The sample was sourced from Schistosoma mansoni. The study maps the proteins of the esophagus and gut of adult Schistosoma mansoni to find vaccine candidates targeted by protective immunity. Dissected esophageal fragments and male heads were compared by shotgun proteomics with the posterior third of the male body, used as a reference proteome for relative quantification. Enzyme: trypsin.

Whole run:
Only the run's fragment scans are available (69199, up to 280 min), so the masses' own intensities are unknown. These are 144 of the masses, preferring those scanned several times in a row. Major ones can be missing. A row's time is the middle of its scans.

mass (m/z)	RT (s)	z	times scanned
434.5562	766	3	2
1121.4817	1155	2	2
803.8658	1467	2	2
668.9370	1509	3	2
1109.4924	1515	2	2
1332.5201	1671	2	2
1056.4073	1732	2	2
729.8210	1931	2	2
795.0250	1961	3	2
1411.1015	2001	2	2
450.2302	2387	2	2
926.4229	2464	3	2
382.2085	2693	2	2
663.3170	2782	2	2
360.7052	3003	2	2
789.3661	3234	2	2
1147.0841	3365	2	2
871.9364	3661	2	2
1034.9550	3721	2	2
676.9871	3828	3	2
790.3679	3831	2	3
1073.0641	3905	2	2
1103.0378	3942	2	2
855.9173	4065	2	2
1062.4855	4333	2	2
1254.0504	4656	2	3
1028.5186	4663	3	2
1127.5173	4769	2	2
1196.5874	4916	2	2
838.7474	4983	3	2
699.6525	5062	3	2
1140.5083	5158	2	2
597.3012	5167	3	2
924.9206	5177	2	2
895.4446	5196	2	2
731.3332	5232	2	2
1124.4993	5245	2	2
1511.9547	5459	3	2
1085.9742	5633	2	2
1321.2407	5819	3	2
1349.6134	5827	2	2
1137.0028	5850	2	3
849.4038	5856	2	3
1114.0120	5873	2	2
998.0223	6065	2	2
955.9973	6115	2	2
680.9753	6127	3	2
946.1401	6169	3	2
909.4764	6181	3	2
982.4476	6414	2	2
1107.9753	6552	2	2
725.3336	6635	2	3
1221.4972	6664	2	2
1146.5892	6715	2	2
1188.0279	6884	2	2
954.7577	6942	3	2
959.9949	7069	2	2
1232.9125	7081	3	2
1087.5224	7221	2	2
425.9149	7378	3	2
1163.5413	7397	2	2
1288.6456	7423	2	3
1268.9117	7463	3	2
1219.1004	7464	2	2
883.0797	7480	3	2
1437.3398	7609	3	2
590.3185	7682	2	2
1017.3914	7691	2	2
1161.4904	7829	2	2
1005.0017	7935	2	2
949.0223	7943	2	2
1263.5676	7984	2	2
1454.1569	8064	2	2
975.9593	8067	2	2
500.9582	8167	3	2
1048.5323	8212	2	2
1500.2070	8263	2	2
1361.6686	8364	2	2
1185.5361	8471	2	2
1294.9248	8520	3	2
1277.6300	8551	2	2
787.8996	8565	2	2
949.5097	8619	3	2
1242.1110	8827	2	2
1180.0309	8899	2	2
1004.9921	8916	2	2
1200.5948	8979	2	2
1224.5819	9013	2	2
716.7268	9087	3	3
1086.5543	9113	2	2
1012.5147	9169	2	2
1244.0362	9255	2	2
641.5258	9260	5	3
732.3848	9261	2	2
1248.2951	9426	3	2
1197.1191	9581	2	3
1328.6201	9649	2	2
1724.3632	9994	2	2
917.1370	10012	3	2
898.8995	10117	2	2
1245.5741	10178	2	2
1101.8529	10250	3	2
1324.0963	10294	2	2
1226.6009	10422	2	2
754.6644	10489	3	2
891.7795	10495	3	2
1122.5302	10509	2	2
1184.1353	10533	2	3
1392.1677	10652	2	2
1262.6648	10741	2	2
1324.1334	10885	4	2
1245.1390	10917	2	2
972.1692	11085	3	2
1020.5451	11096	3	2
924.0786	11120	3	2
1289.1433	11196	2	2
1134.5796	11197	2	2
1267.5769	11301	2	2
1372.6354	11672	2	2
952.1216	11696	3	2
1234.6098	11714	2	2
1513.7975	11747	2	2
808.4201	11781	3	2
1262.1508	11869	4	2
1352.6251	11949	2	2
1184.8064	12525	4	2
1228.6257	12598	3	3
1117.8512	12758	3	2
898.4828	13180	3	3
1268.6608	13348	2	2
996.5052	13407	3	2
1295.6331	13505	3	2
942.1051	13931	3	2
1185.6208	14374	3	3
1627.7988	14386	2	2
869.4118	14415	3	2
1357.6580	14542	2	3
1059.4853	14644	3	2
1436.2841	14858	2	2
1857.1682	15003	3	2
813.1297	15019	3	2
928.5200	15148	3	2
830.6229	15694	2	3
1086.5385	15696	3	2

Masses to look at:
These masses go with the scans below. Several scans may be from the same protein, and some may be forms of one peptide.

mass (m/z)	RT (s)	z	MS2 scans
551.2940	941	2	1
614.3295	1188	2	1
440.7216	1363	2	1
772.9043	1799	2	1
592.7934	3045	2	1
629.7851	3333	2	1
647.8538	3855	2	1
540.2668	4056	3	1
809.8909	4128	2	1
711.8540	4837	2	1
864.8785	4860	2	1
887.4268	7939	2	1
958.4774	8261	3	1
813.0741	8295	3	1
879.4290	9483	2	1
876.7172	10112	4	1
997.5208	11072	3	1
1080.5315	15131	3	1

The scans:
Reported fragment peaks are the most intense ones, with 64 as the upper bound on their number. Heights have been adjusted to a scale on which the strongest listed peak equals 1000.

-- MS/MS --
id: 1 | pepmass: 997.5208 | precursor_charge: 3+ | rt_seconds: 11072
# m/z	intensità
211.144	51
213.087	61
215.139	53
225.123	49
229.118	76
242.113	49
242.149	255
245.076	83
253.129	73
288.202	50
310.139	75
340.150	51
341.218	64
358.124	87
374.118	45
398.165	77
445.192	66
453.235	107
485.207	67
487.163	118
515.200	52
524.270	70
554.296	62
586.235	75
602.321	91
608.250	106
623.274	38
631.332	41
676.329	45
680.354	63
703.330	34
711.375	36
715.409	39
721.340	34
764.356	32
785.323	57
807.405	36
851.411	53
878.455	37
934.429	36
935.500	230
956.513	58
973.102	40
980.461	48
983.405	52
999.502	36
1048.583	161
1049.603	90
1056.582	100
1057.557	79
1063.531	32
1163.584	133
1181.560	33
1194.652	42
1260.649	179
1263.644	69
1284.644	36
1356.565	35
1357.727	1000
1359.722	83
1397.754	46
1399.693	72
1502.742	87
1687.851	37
Annotated peaks: y5 = 602.321, y6 +L = 715.409, y8 +GY = 935.500, y9 +I = 1048.583, y10 +D = 1163.584, y11 +P = 1260.649, y12 +P = 1357.727, b2 +LQ = 242.149, b3 +V = 341.218, b2-17 = 225.123, b13-18 = 1502.742, b25-18(2+) = 1399.693, internal LP = 211.144, internal PD = 213.087, internal LD = 229.118, internal PPD = 310.139
Match: LQVLDLEENHLESLPPDIGYLGELQR
How sure: good
Other candidates: none found
Source protein: Putative shoc2 (A0A3Q0KLI8)

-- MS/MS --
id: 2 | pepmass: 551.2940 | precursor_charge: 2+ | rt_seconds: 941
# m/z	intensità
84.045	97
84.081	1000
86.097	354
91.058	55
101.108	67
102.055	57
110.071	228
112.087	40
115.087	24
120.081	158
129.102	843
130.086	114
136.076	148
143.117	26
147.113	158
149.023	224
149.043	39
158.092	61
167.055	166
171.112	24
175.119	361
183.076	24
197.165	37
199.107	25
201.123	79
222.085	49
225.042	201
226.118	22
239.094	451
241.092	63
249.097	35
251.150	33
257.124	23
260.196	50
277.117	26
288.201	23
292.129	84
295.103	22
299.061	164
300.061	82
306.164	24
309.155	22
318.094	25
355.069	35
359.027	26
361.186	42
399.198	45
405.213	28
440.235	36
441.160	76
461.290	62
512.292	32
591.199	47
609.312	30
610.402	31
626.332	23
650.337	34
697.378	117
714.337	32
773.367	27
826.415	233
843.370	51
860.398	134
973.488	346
Annotated peaks: y1 +R = 175.119, y2 +L = 288.201, y4 +SH = 512.292, y5 +N = 626.332, y6 +A = 697.378, y7 +E = 826.415, y8 +F = 973.488, b3 +KFE = 405.213, y1-17 = 158.092, y5-17 = 609.312, a1 = 101.108, E-18 immonium = 84.045, K-17 immonium = 84.081, L/I immonium = 86.097, E immonium = 102.055, H immonium = 110.071, R-17 immonium = 112.087, F immonium = 120.081
Match: KFEANSHLR
How sure: firm
Other candidates: none found
Source protein: DUF2013 domain-containing protein (A0A3Q0KL88)

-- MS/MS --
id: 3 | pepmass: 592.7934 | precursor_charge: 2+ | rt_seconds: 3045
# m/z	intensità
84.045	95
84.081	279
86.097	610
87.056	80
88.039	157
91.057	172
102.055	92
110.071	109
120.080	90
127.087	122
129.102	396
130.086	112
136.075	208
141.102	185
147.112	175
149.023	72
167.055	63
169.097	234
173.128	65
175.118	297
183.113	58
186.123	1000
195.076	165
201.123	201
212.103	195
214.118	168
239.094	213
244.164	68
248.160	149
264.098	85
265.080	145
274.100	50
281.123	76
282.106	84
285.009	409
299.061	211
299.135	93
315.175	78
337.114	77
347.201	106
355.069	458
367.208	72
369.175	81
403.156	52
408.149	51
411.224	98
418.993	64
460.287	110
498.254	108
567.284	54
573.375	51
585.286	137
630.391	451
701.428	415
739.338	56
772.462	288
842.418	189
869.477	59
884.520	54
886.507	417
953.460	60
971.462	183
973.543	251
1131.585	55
Annotated peaks: y1 +K = 147.112, y2 +T = 248.160, y3 +Y = 411.224, y4 +S = 498.254, y5 +S = 585.286, y8 +GSL = 842.418, y9 +E = 971.462, b2 +NV = 214.118, y1-18 = 129.102, y1-17 = 130.086, y9-18 = 953.460, a1 = 87.056, a2 = 186.123, internal EGS = 274.100, E-18 immonium = 84.045, K-17 immonium = 84.081, L/I immonium = 86.097, E immonium = 102.055, Y immonium = 136.075
Match: NVEGSLSSYTK
How sure: firm
Other candidates: none found
Source protein: Putative dynactin subunit (A0A3Q0KGS9)

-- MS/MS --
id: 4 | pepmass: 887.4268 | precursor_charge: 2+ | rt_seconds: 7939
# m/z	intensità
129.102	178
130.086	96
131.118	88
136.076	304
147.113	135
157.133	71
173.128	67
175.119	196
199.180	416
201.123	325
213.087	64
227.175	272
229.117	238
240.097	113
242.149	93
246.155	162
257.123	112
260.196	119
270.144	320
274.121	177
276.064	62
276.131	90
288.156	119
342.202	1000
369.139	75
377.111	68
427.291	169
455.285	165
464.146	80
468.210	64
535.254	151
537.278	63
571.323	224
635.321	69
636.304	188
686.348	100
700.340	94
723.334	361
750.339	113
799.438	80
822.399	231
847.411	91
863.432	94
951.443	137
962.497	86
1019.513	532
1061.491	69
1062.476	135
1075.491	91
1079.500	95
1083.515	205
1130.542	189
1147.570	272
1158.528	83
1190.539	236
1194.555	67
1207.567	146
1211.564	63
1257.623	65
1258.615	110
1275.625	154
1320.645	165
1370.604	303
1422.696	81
Annotated peaks: y1 +R = 175.119, y2 +A = 246.155, y5 +M(ox)IE = 635.321, y6 +D = 750.339, y7 +L = 863.432, y9 +GY = 1083.515, y10 +Q = 1211.564, b3 +SSL = 288.156, y5-64 = 571.323, y6-64 = 686.348, y8-64 = 962.497, y9-64 = 1019.513, y10-64 = 1147.570, y10-17 = 1194.555, y11-64 = 1275.625, y12-64 = 1422.696, b3-18 = 270.144, Y immonium = 136.076
Match: SSLFQQGYLDM(ox)IEAR
How sure: firm
Other candidates: none found
Source protein: Putative dynactin subunit (A0A3Q0KGS9)
Probable co-eluting peptide: LIDIIQQEVSTC(cam)DLK (2+, m/z 887.97): y1 = 147.113, b2 = 227.175, y2 = 260.196, b3 = 342.202, b4 = 455.285, y4 = 535.254, y5 = 636.304, y6 = 723.334, y7 = 822.399, y8 = 951.443, y9 = 1079.500, y10 = 1207.567, y11 = 1320.645

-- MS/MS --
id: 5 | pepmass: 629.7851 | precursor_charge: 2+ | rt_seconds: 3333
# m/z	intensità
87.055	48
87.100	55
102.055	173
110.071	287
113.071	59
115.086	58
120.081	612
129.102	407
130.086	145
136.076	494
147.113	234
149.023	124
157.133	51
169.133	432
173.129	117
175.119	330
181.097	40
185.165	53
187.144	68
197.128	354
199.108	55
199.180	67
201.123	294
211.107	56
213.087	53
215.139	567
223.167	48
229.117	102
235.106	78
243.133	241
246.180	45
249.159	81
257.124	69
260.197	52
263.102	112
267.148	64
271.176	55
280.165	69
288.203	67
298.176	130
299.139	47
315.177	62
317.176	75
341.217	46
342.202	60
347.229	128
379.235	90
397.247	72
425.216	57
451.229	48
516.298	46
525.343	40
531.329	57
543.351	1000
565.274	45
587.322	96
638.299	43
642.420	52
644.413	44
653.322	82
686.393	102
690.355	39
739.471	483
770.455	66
Annotated peaks: y1 +K = 147.113, y6 = 638.299, b2 +FD = 263.102, y1-18 = 129.102, y1-17 = 130.086, a2 = 235.106, E immonium = 102.055, F immonium = 120.081
Match: FDATWTSSSEK
How sure: good
Other candidates: none found
Source protein: DUF2013 domain-containing protein (A0A3Q0KL88)

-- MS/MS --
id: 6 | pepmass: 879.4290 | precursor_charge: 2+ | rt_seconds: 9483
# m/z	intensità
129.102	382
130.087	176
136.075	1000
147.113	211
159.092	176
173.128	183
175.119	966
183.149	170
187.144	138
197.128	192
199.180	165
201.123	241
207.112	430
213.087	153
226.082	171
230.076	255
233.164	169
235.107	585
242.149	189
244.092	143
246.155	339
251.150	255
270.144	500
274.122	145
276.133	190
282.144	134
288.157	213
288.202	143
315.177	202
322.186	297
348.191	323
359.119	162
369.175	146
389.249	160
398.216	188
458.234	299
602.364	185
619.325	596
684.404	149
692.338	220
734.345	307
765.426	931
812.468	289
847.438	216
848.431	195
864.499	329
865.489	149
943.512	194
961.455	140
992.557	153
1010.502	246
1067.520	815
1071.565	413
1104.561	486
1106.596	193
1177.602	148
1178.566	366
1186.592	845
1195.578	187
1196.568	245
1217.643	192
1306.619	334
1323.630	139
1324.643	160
Relative to scan 4, this peptide measures about 16.00 Da lighter. The peaks in common include that scan's b3, y1 and y2. Shifted by that mass: scan 4's y5 to 619.325, y6 to 734.345, y7 to 847.438, y9 to 1067.520, y10 to 1195.578.
Annotated peaks: y1 +R = 175.119, y2 +A = 246.155, y5 +MIE = 619.325, y6 +D = 734.345, y7 +L = 847.438, y8 +Y = 1010.502, y9 +G = 1067.520, y10 +Q = 1195.578, y11 +Q = 1323.630, b3 +SSL = 288.157, y10-17 = 1178.566, y11-17 = 1306.619, b3-18 = 270.144, Y immonium = 136.075, y11 isotope = 1324.643
Match: SSLFQQGYLDMIEAR
How sure: firm
Other candidates: none found
Source protein: Putative dynactin subunit (A0A3Q0KGS9)
Probable co-eluting peptide: AYILQLNKEEEEANQVYQSVIR (3+, m/z 879.79): b2 = 235.107, y2 = 288.202, b3 = 348.191, y5 = 602.364, y6 = 765.426, y7 = 864.499, y8 = 992.557, y9 = 1106.596

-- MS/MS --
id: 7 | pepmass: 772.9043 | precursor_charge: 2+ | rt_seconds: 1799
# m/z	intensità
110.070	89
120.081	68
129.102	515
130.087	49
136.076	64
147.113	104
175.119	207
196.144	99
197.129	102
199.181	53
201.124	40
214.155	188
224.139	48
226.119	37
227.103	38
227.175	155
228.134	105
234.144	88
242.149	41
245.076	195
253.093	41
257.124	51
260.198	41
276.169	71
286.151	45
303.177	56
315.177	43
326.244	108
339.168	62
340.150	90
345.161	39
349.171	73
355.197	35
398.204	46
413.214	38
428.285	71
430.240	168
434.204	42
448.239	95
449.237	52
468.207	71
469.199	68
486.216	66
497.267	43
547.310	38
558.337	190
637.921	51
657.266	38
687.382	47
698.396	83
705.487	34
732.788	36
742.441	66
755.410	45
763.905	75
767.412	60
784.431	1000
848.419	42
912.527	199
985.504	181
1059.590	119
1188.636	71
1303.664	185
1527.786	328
Annotated peaks: y1 +R = 175.119, y4 +PAS = 430.240, y5 +K = 558.337, y6 +E = 687.382, y7 +P = 784.431, y8 +K = 912.527, y9 +F = 1059.590, y10 +E = 1188.636, y11 +D = 1303.664, b2 +QI = 242.149, b4 +DE = 486.216, y3-18 = 315.177, y4-17 = 413.214, y7-17 = 767.412, b2-18 = 224.139, b3-18 = 339.168, b3-17 = 340.150, b4-18 = 468.207, a2 = 214.155, prec-18(2+) = 763.905, internal PE = 227.103, internal DE = 245.076, internal FK = 276.169, internal KPE = 355.197, F immonium = 120.081
Match: QIDEFKPEKPASR
How sure: firm
Other candidates: none found
Source protein: Putative dynactin subunit (A0A3Q0KGS9)

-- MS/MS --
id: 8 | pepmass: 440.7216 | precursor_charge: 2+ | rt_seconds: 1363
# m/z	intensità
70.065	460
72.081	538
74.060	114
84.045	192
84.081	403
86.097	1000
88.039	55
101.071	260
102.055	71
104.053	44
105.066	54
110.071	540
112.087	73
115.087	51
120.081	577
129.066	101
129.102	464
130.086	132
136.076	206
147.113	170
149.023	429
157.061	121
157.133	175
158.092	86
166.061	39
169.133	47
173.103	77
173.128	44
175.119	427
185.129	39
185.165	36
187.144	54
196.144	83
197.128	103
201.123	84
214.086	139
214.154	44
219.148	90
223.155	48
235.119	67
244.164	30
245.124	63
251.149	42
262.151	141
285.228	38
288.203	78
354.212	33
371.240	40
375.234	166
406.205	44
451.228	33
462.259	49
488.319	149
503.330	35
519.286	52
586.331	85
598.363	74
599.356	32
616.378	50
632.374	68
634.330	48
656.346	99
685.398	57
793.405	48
Annotated peaks: y1 +R = 175.119, y2 +S = 262.151, y6 = 793.405, y1-17 = 158.092, y2-17 = 245.124, R-17 immonium = 112.087, F immonium = 120.081
Match: SNNRFSR
How sure: speculative
Other candidates: none found

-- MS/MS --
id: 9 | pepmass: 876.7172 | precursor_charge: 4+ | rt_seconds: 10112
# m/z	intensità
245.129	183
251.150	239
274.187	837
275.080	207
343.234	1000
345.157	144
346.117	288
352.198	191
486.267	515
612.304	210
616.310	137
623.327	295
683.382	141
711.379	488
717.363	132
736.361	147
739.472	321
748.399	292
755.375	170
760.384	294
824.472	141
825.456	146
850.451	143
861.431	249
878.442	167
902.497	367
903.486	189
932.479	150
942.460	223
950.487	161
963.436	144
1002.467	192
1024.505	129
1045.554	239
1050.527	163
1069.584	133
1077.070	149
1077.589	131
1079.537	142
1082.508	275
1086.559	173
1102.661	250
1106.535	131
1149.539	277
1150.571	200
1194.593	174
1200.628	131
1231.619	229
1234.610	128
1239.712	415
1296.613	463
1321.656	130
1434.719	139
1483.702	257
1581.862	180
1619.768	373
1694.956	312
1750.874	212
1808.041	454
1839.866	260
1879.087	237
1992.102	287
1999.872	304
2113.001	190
Annotated peaks: y10 = 1234.610, y11 +S = 1321.656, y18(2+) = 1045.554, b2 +IH = 251.150, b3 +T = 352.198, b7 = 748.399, b12 = 1200.628, y9-18 = 1079.537
Match: IHTLPADPGIGQLTNLITLDVSHNHLEQLSEK
How sure: tentative
Other candidates: none found
Source protein: Putative shoc2 (A0A3Q0KLI8), if the peptide is right

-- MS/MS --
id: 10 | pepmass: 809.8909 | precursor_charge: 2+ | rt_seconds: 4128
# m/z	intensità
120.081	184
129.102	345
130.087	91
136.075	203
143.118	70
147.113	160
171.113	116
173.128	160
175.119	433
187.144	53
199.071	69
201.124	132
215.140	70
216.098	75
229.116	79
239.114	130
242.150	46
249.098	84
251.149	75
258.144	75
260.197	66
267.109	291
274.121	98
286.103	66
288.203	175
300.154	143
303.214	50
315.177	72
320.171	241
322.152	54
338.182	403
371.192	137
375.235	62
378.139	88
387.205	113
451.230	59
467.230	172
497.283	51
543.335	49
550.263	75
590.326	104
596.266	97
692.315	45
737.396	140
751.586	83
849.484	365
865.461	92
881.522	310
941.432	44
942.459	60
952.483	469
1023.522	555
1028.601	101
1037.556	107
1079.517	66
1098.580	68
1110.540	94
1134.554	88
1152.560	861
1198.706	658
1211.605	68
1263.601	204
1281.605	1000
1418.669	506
Annotated peaks: y1 +R = 175.119, y2 +L = 288.203, y3 +S = 375.235, y5 +SQ = 590.326, y6 +F = 737.396, y7 +Q = 865.461, y8 +S = 952.483, y9 +A = 1023.522, y10 +E = 1152.560, y11 +E = 1281.605, y12 +H = 1418.669, b2 +SL = 201.124, b3 +H = 338.182, b4 +E = 467.230, b5 +E = 596.266, y10-18 = 1134.554, y11-18 = 1263.601, b3-18 = 320.171, a2 = 173.128, internal SQ = 216.098, internal HE-28 = 239.114, internal HE-18 = 249.098, internal LH = 251.149, internal HE = 267.109, F immonium = 120.081
Match: SLHEEASQFSQSLR
How sure: firm
Other candidates: none found
Source protein: Putative dynactin subunit (A0A3Q0KGS9)

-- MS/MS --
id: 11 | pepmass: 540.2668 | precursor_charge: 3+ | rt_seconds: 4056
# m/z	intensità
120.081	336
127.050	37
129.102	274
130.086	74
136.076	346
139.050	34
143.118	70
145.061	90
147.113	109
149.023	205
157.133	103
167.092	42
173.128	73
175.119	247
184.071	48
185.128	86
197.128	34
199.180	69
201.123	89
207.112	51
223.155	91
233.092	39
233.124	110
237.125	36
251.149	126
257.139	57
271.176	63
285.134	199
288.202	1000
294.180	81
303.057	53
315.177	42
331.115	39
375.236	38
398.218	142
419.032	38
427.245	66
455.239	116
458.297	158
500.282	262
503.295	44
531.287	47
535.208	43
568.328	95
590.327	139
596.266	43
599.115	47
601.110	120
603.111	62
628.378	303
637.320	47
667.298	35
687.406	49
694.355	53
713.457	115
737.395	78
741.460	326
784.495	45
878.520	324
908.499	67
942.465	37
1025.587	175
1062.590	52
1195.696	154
The same neutral mass as scan 10, at another charge. Recurring here: that scan's b2, b5, y1, y2, y3, y5 and y6.
Annotated peaks: y1 +R = 175.119, y2 +L = 288.202, y3 +S = 375.236, y4 +Q = 503.295, y5 +S = 590.327, y6 +F = 737.395, b2 +SL = 201.123, b5 +HEE = 596.266, b6 +A = 667.298, y2-17 = 271.176, a2 = 173.128, F immonium = 120.081
Match: SLHEEASQFSQSLR
How sure: firm
Other candidates: none found
Source protein: Putative dynactin subunit (A0A3Q0KGS9)

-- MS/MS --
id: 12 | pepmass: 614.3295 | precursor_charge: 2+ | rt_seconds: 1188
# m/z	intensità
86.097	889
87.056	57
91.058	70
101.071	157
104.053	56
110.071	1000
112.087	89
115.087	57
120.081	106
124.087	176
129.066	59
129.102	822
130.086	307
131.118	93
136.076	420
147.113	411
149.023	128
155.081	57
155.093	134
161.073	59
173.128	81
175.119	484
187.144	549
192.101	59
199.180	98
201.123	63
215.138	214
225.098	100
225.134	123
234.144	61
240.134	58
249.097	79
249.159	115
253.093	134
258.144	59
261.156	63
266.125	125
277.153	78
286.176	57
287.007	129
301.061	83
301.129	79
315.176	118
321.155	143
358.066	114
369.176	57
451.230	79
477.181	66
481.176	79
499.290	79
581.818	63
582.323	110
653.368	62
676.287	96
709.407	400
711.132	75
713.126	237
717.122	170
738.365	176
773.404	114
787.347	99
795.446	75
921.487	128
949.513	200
Annotated peaks: y1 +K = 147.113, y5 = 653.368, y7 +AA = 795.446, b2 +TL = 215.138, b3 +A = 286.176, y1-18 = 129.102, y1-17 = 130.086, y4-17 = 499.290, a2 = 187.144, L/I immonium = 86.097, Q immonium = 101.071, M immonium = 104.053, H immonium = 110.071
Match: TLAM(ox)AAHQQIK
How sure: firm
Other candidates: none found
Source protein: DUF2013 domain-containing protein (A0A3Q0KL88)

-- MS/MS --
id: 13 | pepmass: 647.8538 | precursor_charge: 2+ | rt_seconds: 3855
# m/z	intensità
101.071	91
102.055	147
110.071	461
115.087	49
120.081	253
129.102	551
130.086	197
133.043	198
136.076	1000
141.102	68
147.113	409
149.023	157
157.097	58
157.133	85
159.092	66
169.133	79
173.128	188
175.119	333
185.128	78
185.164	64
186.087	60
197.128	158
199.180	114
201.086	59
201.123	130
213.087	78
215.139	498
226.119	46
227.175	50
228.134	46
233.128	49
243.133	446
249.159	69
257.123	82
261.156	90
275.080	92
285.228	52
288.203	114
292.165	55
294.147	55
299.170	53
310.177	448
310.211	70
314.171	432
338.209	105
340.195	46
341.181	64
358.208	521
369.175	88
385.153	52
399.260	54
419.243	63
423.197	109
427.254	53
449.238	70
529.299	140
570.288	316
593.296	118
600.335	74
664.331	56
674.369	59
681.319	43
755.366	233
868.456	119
Annotated peaks: y1 +K = 147.113, y2 +N = 261.156, y3 +P = 358.208, y5 +PD = 570.288, y7 +GQ = 755.366, y8 +I = 868.456, b2 +IE = 243.133, b3 +A = 314.171, b4 +L = 427.254, y1-18 = 129.102, y1-17 = 130.086, y3-18 = 340.195, y3-17 = 341.181, y6-17 = 681.319, a2 = 215.139, a4 = 399.260, internal IGQ = 299.170, Q immonium = 101.071, E immonium = 102.055
Match: IEALIGQPDPNK
How sure: firm
Other candidates: none found
Source protein: Putative dynactin subunit (A0A3Q0KGS9)

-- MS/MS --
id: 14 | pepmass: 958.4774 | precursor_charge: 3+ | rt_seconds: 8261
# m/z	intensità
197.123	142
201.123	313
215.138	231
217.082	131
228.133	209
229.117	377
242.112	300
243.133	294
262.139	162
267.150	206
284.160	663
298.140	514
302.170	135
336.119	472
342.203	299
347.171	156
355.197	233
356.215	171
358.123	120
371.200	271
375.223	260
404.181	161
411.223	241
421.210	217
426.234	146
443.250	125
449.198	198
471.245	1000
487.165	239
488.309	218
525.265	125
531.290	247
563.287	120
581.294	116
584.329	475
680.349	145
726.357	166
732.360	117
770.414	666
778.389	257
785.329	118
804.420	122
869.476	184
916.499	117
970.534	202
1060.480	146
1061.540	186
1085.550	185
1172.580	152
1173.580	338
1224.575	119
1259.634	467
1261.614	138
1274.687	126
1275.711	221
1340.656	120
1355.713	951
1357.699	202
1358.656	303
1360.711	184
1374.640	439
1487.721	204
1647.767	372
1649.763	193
Annotated peaks: y3 +HSK = 371.200, y7 = 770.414, y8 +V = 869.476, y9 +T = 970.534, y10 +D = 1085.550, y11 +S = 1172.580, y12 +S = 1259.634, y13 +D = 1374.640, y14 +L = 1487.721, y15 +C(cam) = 1647.767, b2 +LS = 201.123, b3 +T = 302.170, y8-18(2+) = 426.234, b3-18 = 284.160, b7-17 = 680.349, internal PAE = 298.140, internal PAEL = 411.223
Match: LSTINPAELSTVC(cam)LDSSDTVGQTLHSK
How sure: good
Other candidates: none found
Source protein: Putative dynactin subunit (A0A3Q0KGS9)

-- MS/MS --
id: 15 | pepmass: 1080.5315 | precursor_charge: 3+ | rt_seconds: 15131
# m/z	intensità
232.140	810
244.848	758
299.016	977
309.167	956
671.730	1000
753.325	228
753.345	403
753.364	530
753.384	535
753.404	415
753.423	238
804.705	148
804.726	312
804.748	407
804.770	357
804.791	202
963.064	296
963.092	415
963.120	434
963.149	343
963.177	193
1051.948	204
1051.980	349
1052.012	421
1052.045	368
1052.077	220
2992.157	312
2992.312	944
Annotated peaks: no ion series assigned
Match: not identified

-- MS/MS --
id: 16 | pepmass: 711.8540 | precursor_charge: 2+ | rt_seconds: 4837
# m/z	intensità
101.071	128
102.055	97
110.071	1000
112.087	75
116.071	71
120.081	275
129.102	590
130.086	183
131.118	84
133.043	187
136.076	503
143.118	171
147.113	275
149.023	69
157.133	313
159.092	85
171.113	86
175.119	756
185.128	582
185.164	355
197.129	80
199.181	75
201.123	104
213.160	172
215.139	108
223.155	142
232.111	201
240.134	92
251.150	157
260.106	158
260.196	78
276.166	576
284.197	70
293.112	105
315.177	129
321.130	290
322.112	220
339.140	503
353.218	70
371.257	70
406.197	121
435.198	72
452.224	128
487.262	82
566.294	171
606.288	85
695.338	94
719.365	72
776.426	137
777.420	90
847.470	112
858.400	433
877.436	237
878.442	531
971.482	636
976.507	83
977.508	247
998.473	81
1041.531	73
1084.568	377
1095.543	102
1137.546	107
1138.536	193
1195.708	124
Annotated peaks: y1 +R = 175.119, y4 +IYD = 566.294, y5 +E = 695.338, y6 +Y = 858.400, y7 +I = 971.482, y8 +L = 1084.568, b3 +SNH = 339.140, b4 +L = 452.224, b3-18 = 321.130, b3-17 = 322.112, b4-17 = 435.198, internal IYE = 406.197, E immonium = 102.055, H immonium = 110.071, R-17 immonium = 112.087, Y immonium = 136.076
Match: SNHLIYEIYDR
How sure: firm
Other candidates: none found
Source protein: Putative dynactin subunit (A0A3Q0KGS9)

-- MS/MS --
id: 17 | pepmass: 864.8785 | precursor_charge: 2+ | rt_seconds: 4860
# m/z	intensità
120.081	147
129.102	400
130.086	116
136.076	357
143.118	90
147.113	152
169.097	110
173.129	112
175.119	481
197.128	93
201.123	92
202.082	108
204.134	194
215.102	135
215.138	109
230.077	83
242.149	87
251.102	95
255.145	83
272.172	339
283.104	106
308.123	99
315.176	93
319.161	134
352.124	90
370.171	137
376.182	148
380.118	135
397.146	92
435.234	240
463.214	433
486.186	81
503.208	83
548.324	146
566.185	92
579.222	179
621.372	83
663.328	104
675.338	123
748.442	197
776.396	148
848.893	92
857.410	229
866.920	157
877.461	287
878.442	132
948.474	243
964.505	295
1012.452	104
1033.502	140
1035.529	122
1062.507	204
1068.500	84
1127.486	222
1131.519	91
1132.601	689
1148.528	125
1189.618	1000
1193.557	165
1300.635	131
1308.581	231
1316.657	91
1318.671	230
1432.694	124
Annotated peaks: y1 +K = 147.113, y2 +G = 204.134, y3 +N(deam) = 319.161, y4 +G = 376.182, y5 +S = 463.214, y7 +SI = 663.328, y10 +FSD = 1012.452, y11 +D = 1127.486, b2 +VD = 215.102, b5 +SSN = 503.208, y1-18 = 129.102, y1-17 = 130.086, b5-17 = 486.186, F immonium = 120.081
Match: VDSSNVDFSDSISGN(deam)GK
How sure: firm
Other candidates: none found
Source protein: Putative dynactin subunit (A0A3Q0KGS9)

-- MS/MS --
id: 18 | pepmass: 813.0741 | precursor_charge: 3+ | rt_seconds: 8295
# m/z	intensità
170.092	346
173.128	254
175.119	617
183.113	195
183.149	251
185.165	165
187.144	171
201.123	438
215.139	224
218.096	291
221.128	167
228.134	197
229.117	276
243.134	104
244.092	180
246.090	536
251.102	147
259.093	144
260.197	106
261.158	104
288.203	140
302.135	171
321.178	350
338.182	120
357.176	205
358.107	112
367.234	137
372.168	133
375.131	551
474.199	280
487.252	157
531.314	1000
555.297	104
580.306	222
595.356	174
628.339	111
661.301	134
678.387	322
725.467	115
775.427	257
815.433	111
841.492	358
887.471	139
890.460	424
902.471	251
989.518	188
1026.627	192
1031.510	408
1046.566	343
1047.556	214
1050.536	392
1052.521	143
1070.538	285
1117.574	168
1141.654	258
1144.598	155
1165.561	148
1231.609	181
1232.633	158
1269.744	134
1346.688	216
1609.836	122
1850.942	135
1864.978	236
Annotated peaks: y3 +SSK = 321.178, y5 +PI = 531.314, y6 +F = 678.387, y7 +H = 815.433, y8 +S = 902.471, y9 +E = 1031.510, y10 +I = 1144.598, y12 +TT = 1346.688, y16 = 1850.942, b2 +NM = 246.090, b3 +E = 375.131, b4 +V = 474.199, b3-17 = 358.107, a2 = 218.096, internal SHF = 372.168
Match: NMEVIKDNFTTIESHFPISSK
How sure: firm
Other candidates: none found
Source protein: Putative dynactin subunit (A0A3Q0KGS9)

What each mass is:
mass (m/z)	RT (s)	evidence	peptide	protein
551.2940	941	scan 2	KFEANSHLR	DUF2013 domain-containing protein (A0A3Q0KL88)
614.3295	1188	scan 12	TLAM(ox)AAHQQIK	DUF2013 domain-containing protein (A0A3Q0KL88)
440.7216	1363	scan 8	SNNRFSR (only a guess)	-
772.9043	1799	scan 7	QIDEFKPEKPASR	Putative dynactin subunit (A0A3Q0KGS9)
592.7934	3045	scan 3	NVEGSLSSYTK	Putative dynactin subunit (A0A3Q0KGS9)
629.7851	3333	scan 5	FDATWTSSSEK	DUF2013 domain-containing protein (A0A3Q0KL88)
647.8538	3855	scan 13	IEALIGQPDPNK	Putative dynactin subunit (A0A3Q0KGS9)
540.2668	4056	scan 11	SLHEEASQFSQSLR	Putative dynactin subunit (A0A3Q0KGS9)
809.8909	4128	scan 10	SLHEEASQFSQSLR	Putative dynactin subunit (A0A3Q0KGS9)
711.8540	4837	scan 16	SNHLIYEIYDR	Putative dynactin subunit (A0A3Q0KGS9)
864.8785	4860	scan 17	VDSSNVDFSDSISGN(deam)GK	Putative dynactin subunit (A0A3Q0KGS9)
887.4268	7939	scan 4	SSLFQQGYLDM(ox)IEAR	Putative dynactin subunit (A0A3Q0KGS9)
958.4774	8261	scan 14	LSTINPAELSTVC(cam)LDSSDTVGQTLHSK	Putative dynactin subunit (A0A3Q0KGS9)
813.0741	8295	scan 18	NMEVIKDNFTTIESHFPISSK	Putative dynactin subunit (A0A3Q0KGS9)
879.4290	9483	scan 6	SSLFQQGYLDMIEAR	Putative dynactin subunit (A0A3Q0KGS9)
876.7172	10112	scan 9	IHTLPADPGIGQLTNLITLDVSHNHLEQLSEK (uncertain)	Putative shoc2 (A0A3Q0KLI8), if the peptide is right
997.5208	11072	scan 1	LQVLDLEENHLESLPPDIGYLGELQR	Putative shoc2 (A0A3Q0KLI8)
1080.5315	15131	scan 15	unlabelled	-

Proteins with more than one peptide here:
- Scans 2, 5 and 12: 3 peptides of DUF2013 domain-containing protein (A0A3Q0KL88). These scans cover residues 499-509, 517-525 and 656-666 of its 676 residues.
- Scans 3, 4, 6, 7, 10, 11, 13, 14, 16, 17 and 18: 9 peptides of Putative dynactin subunit (A0A3Q0KGS9). These scans cover residues 65-81, 149-175, 179-191, 196-206, 228-239, 263-277, 333-346, 354-364 and 376-396 of its 396 residues.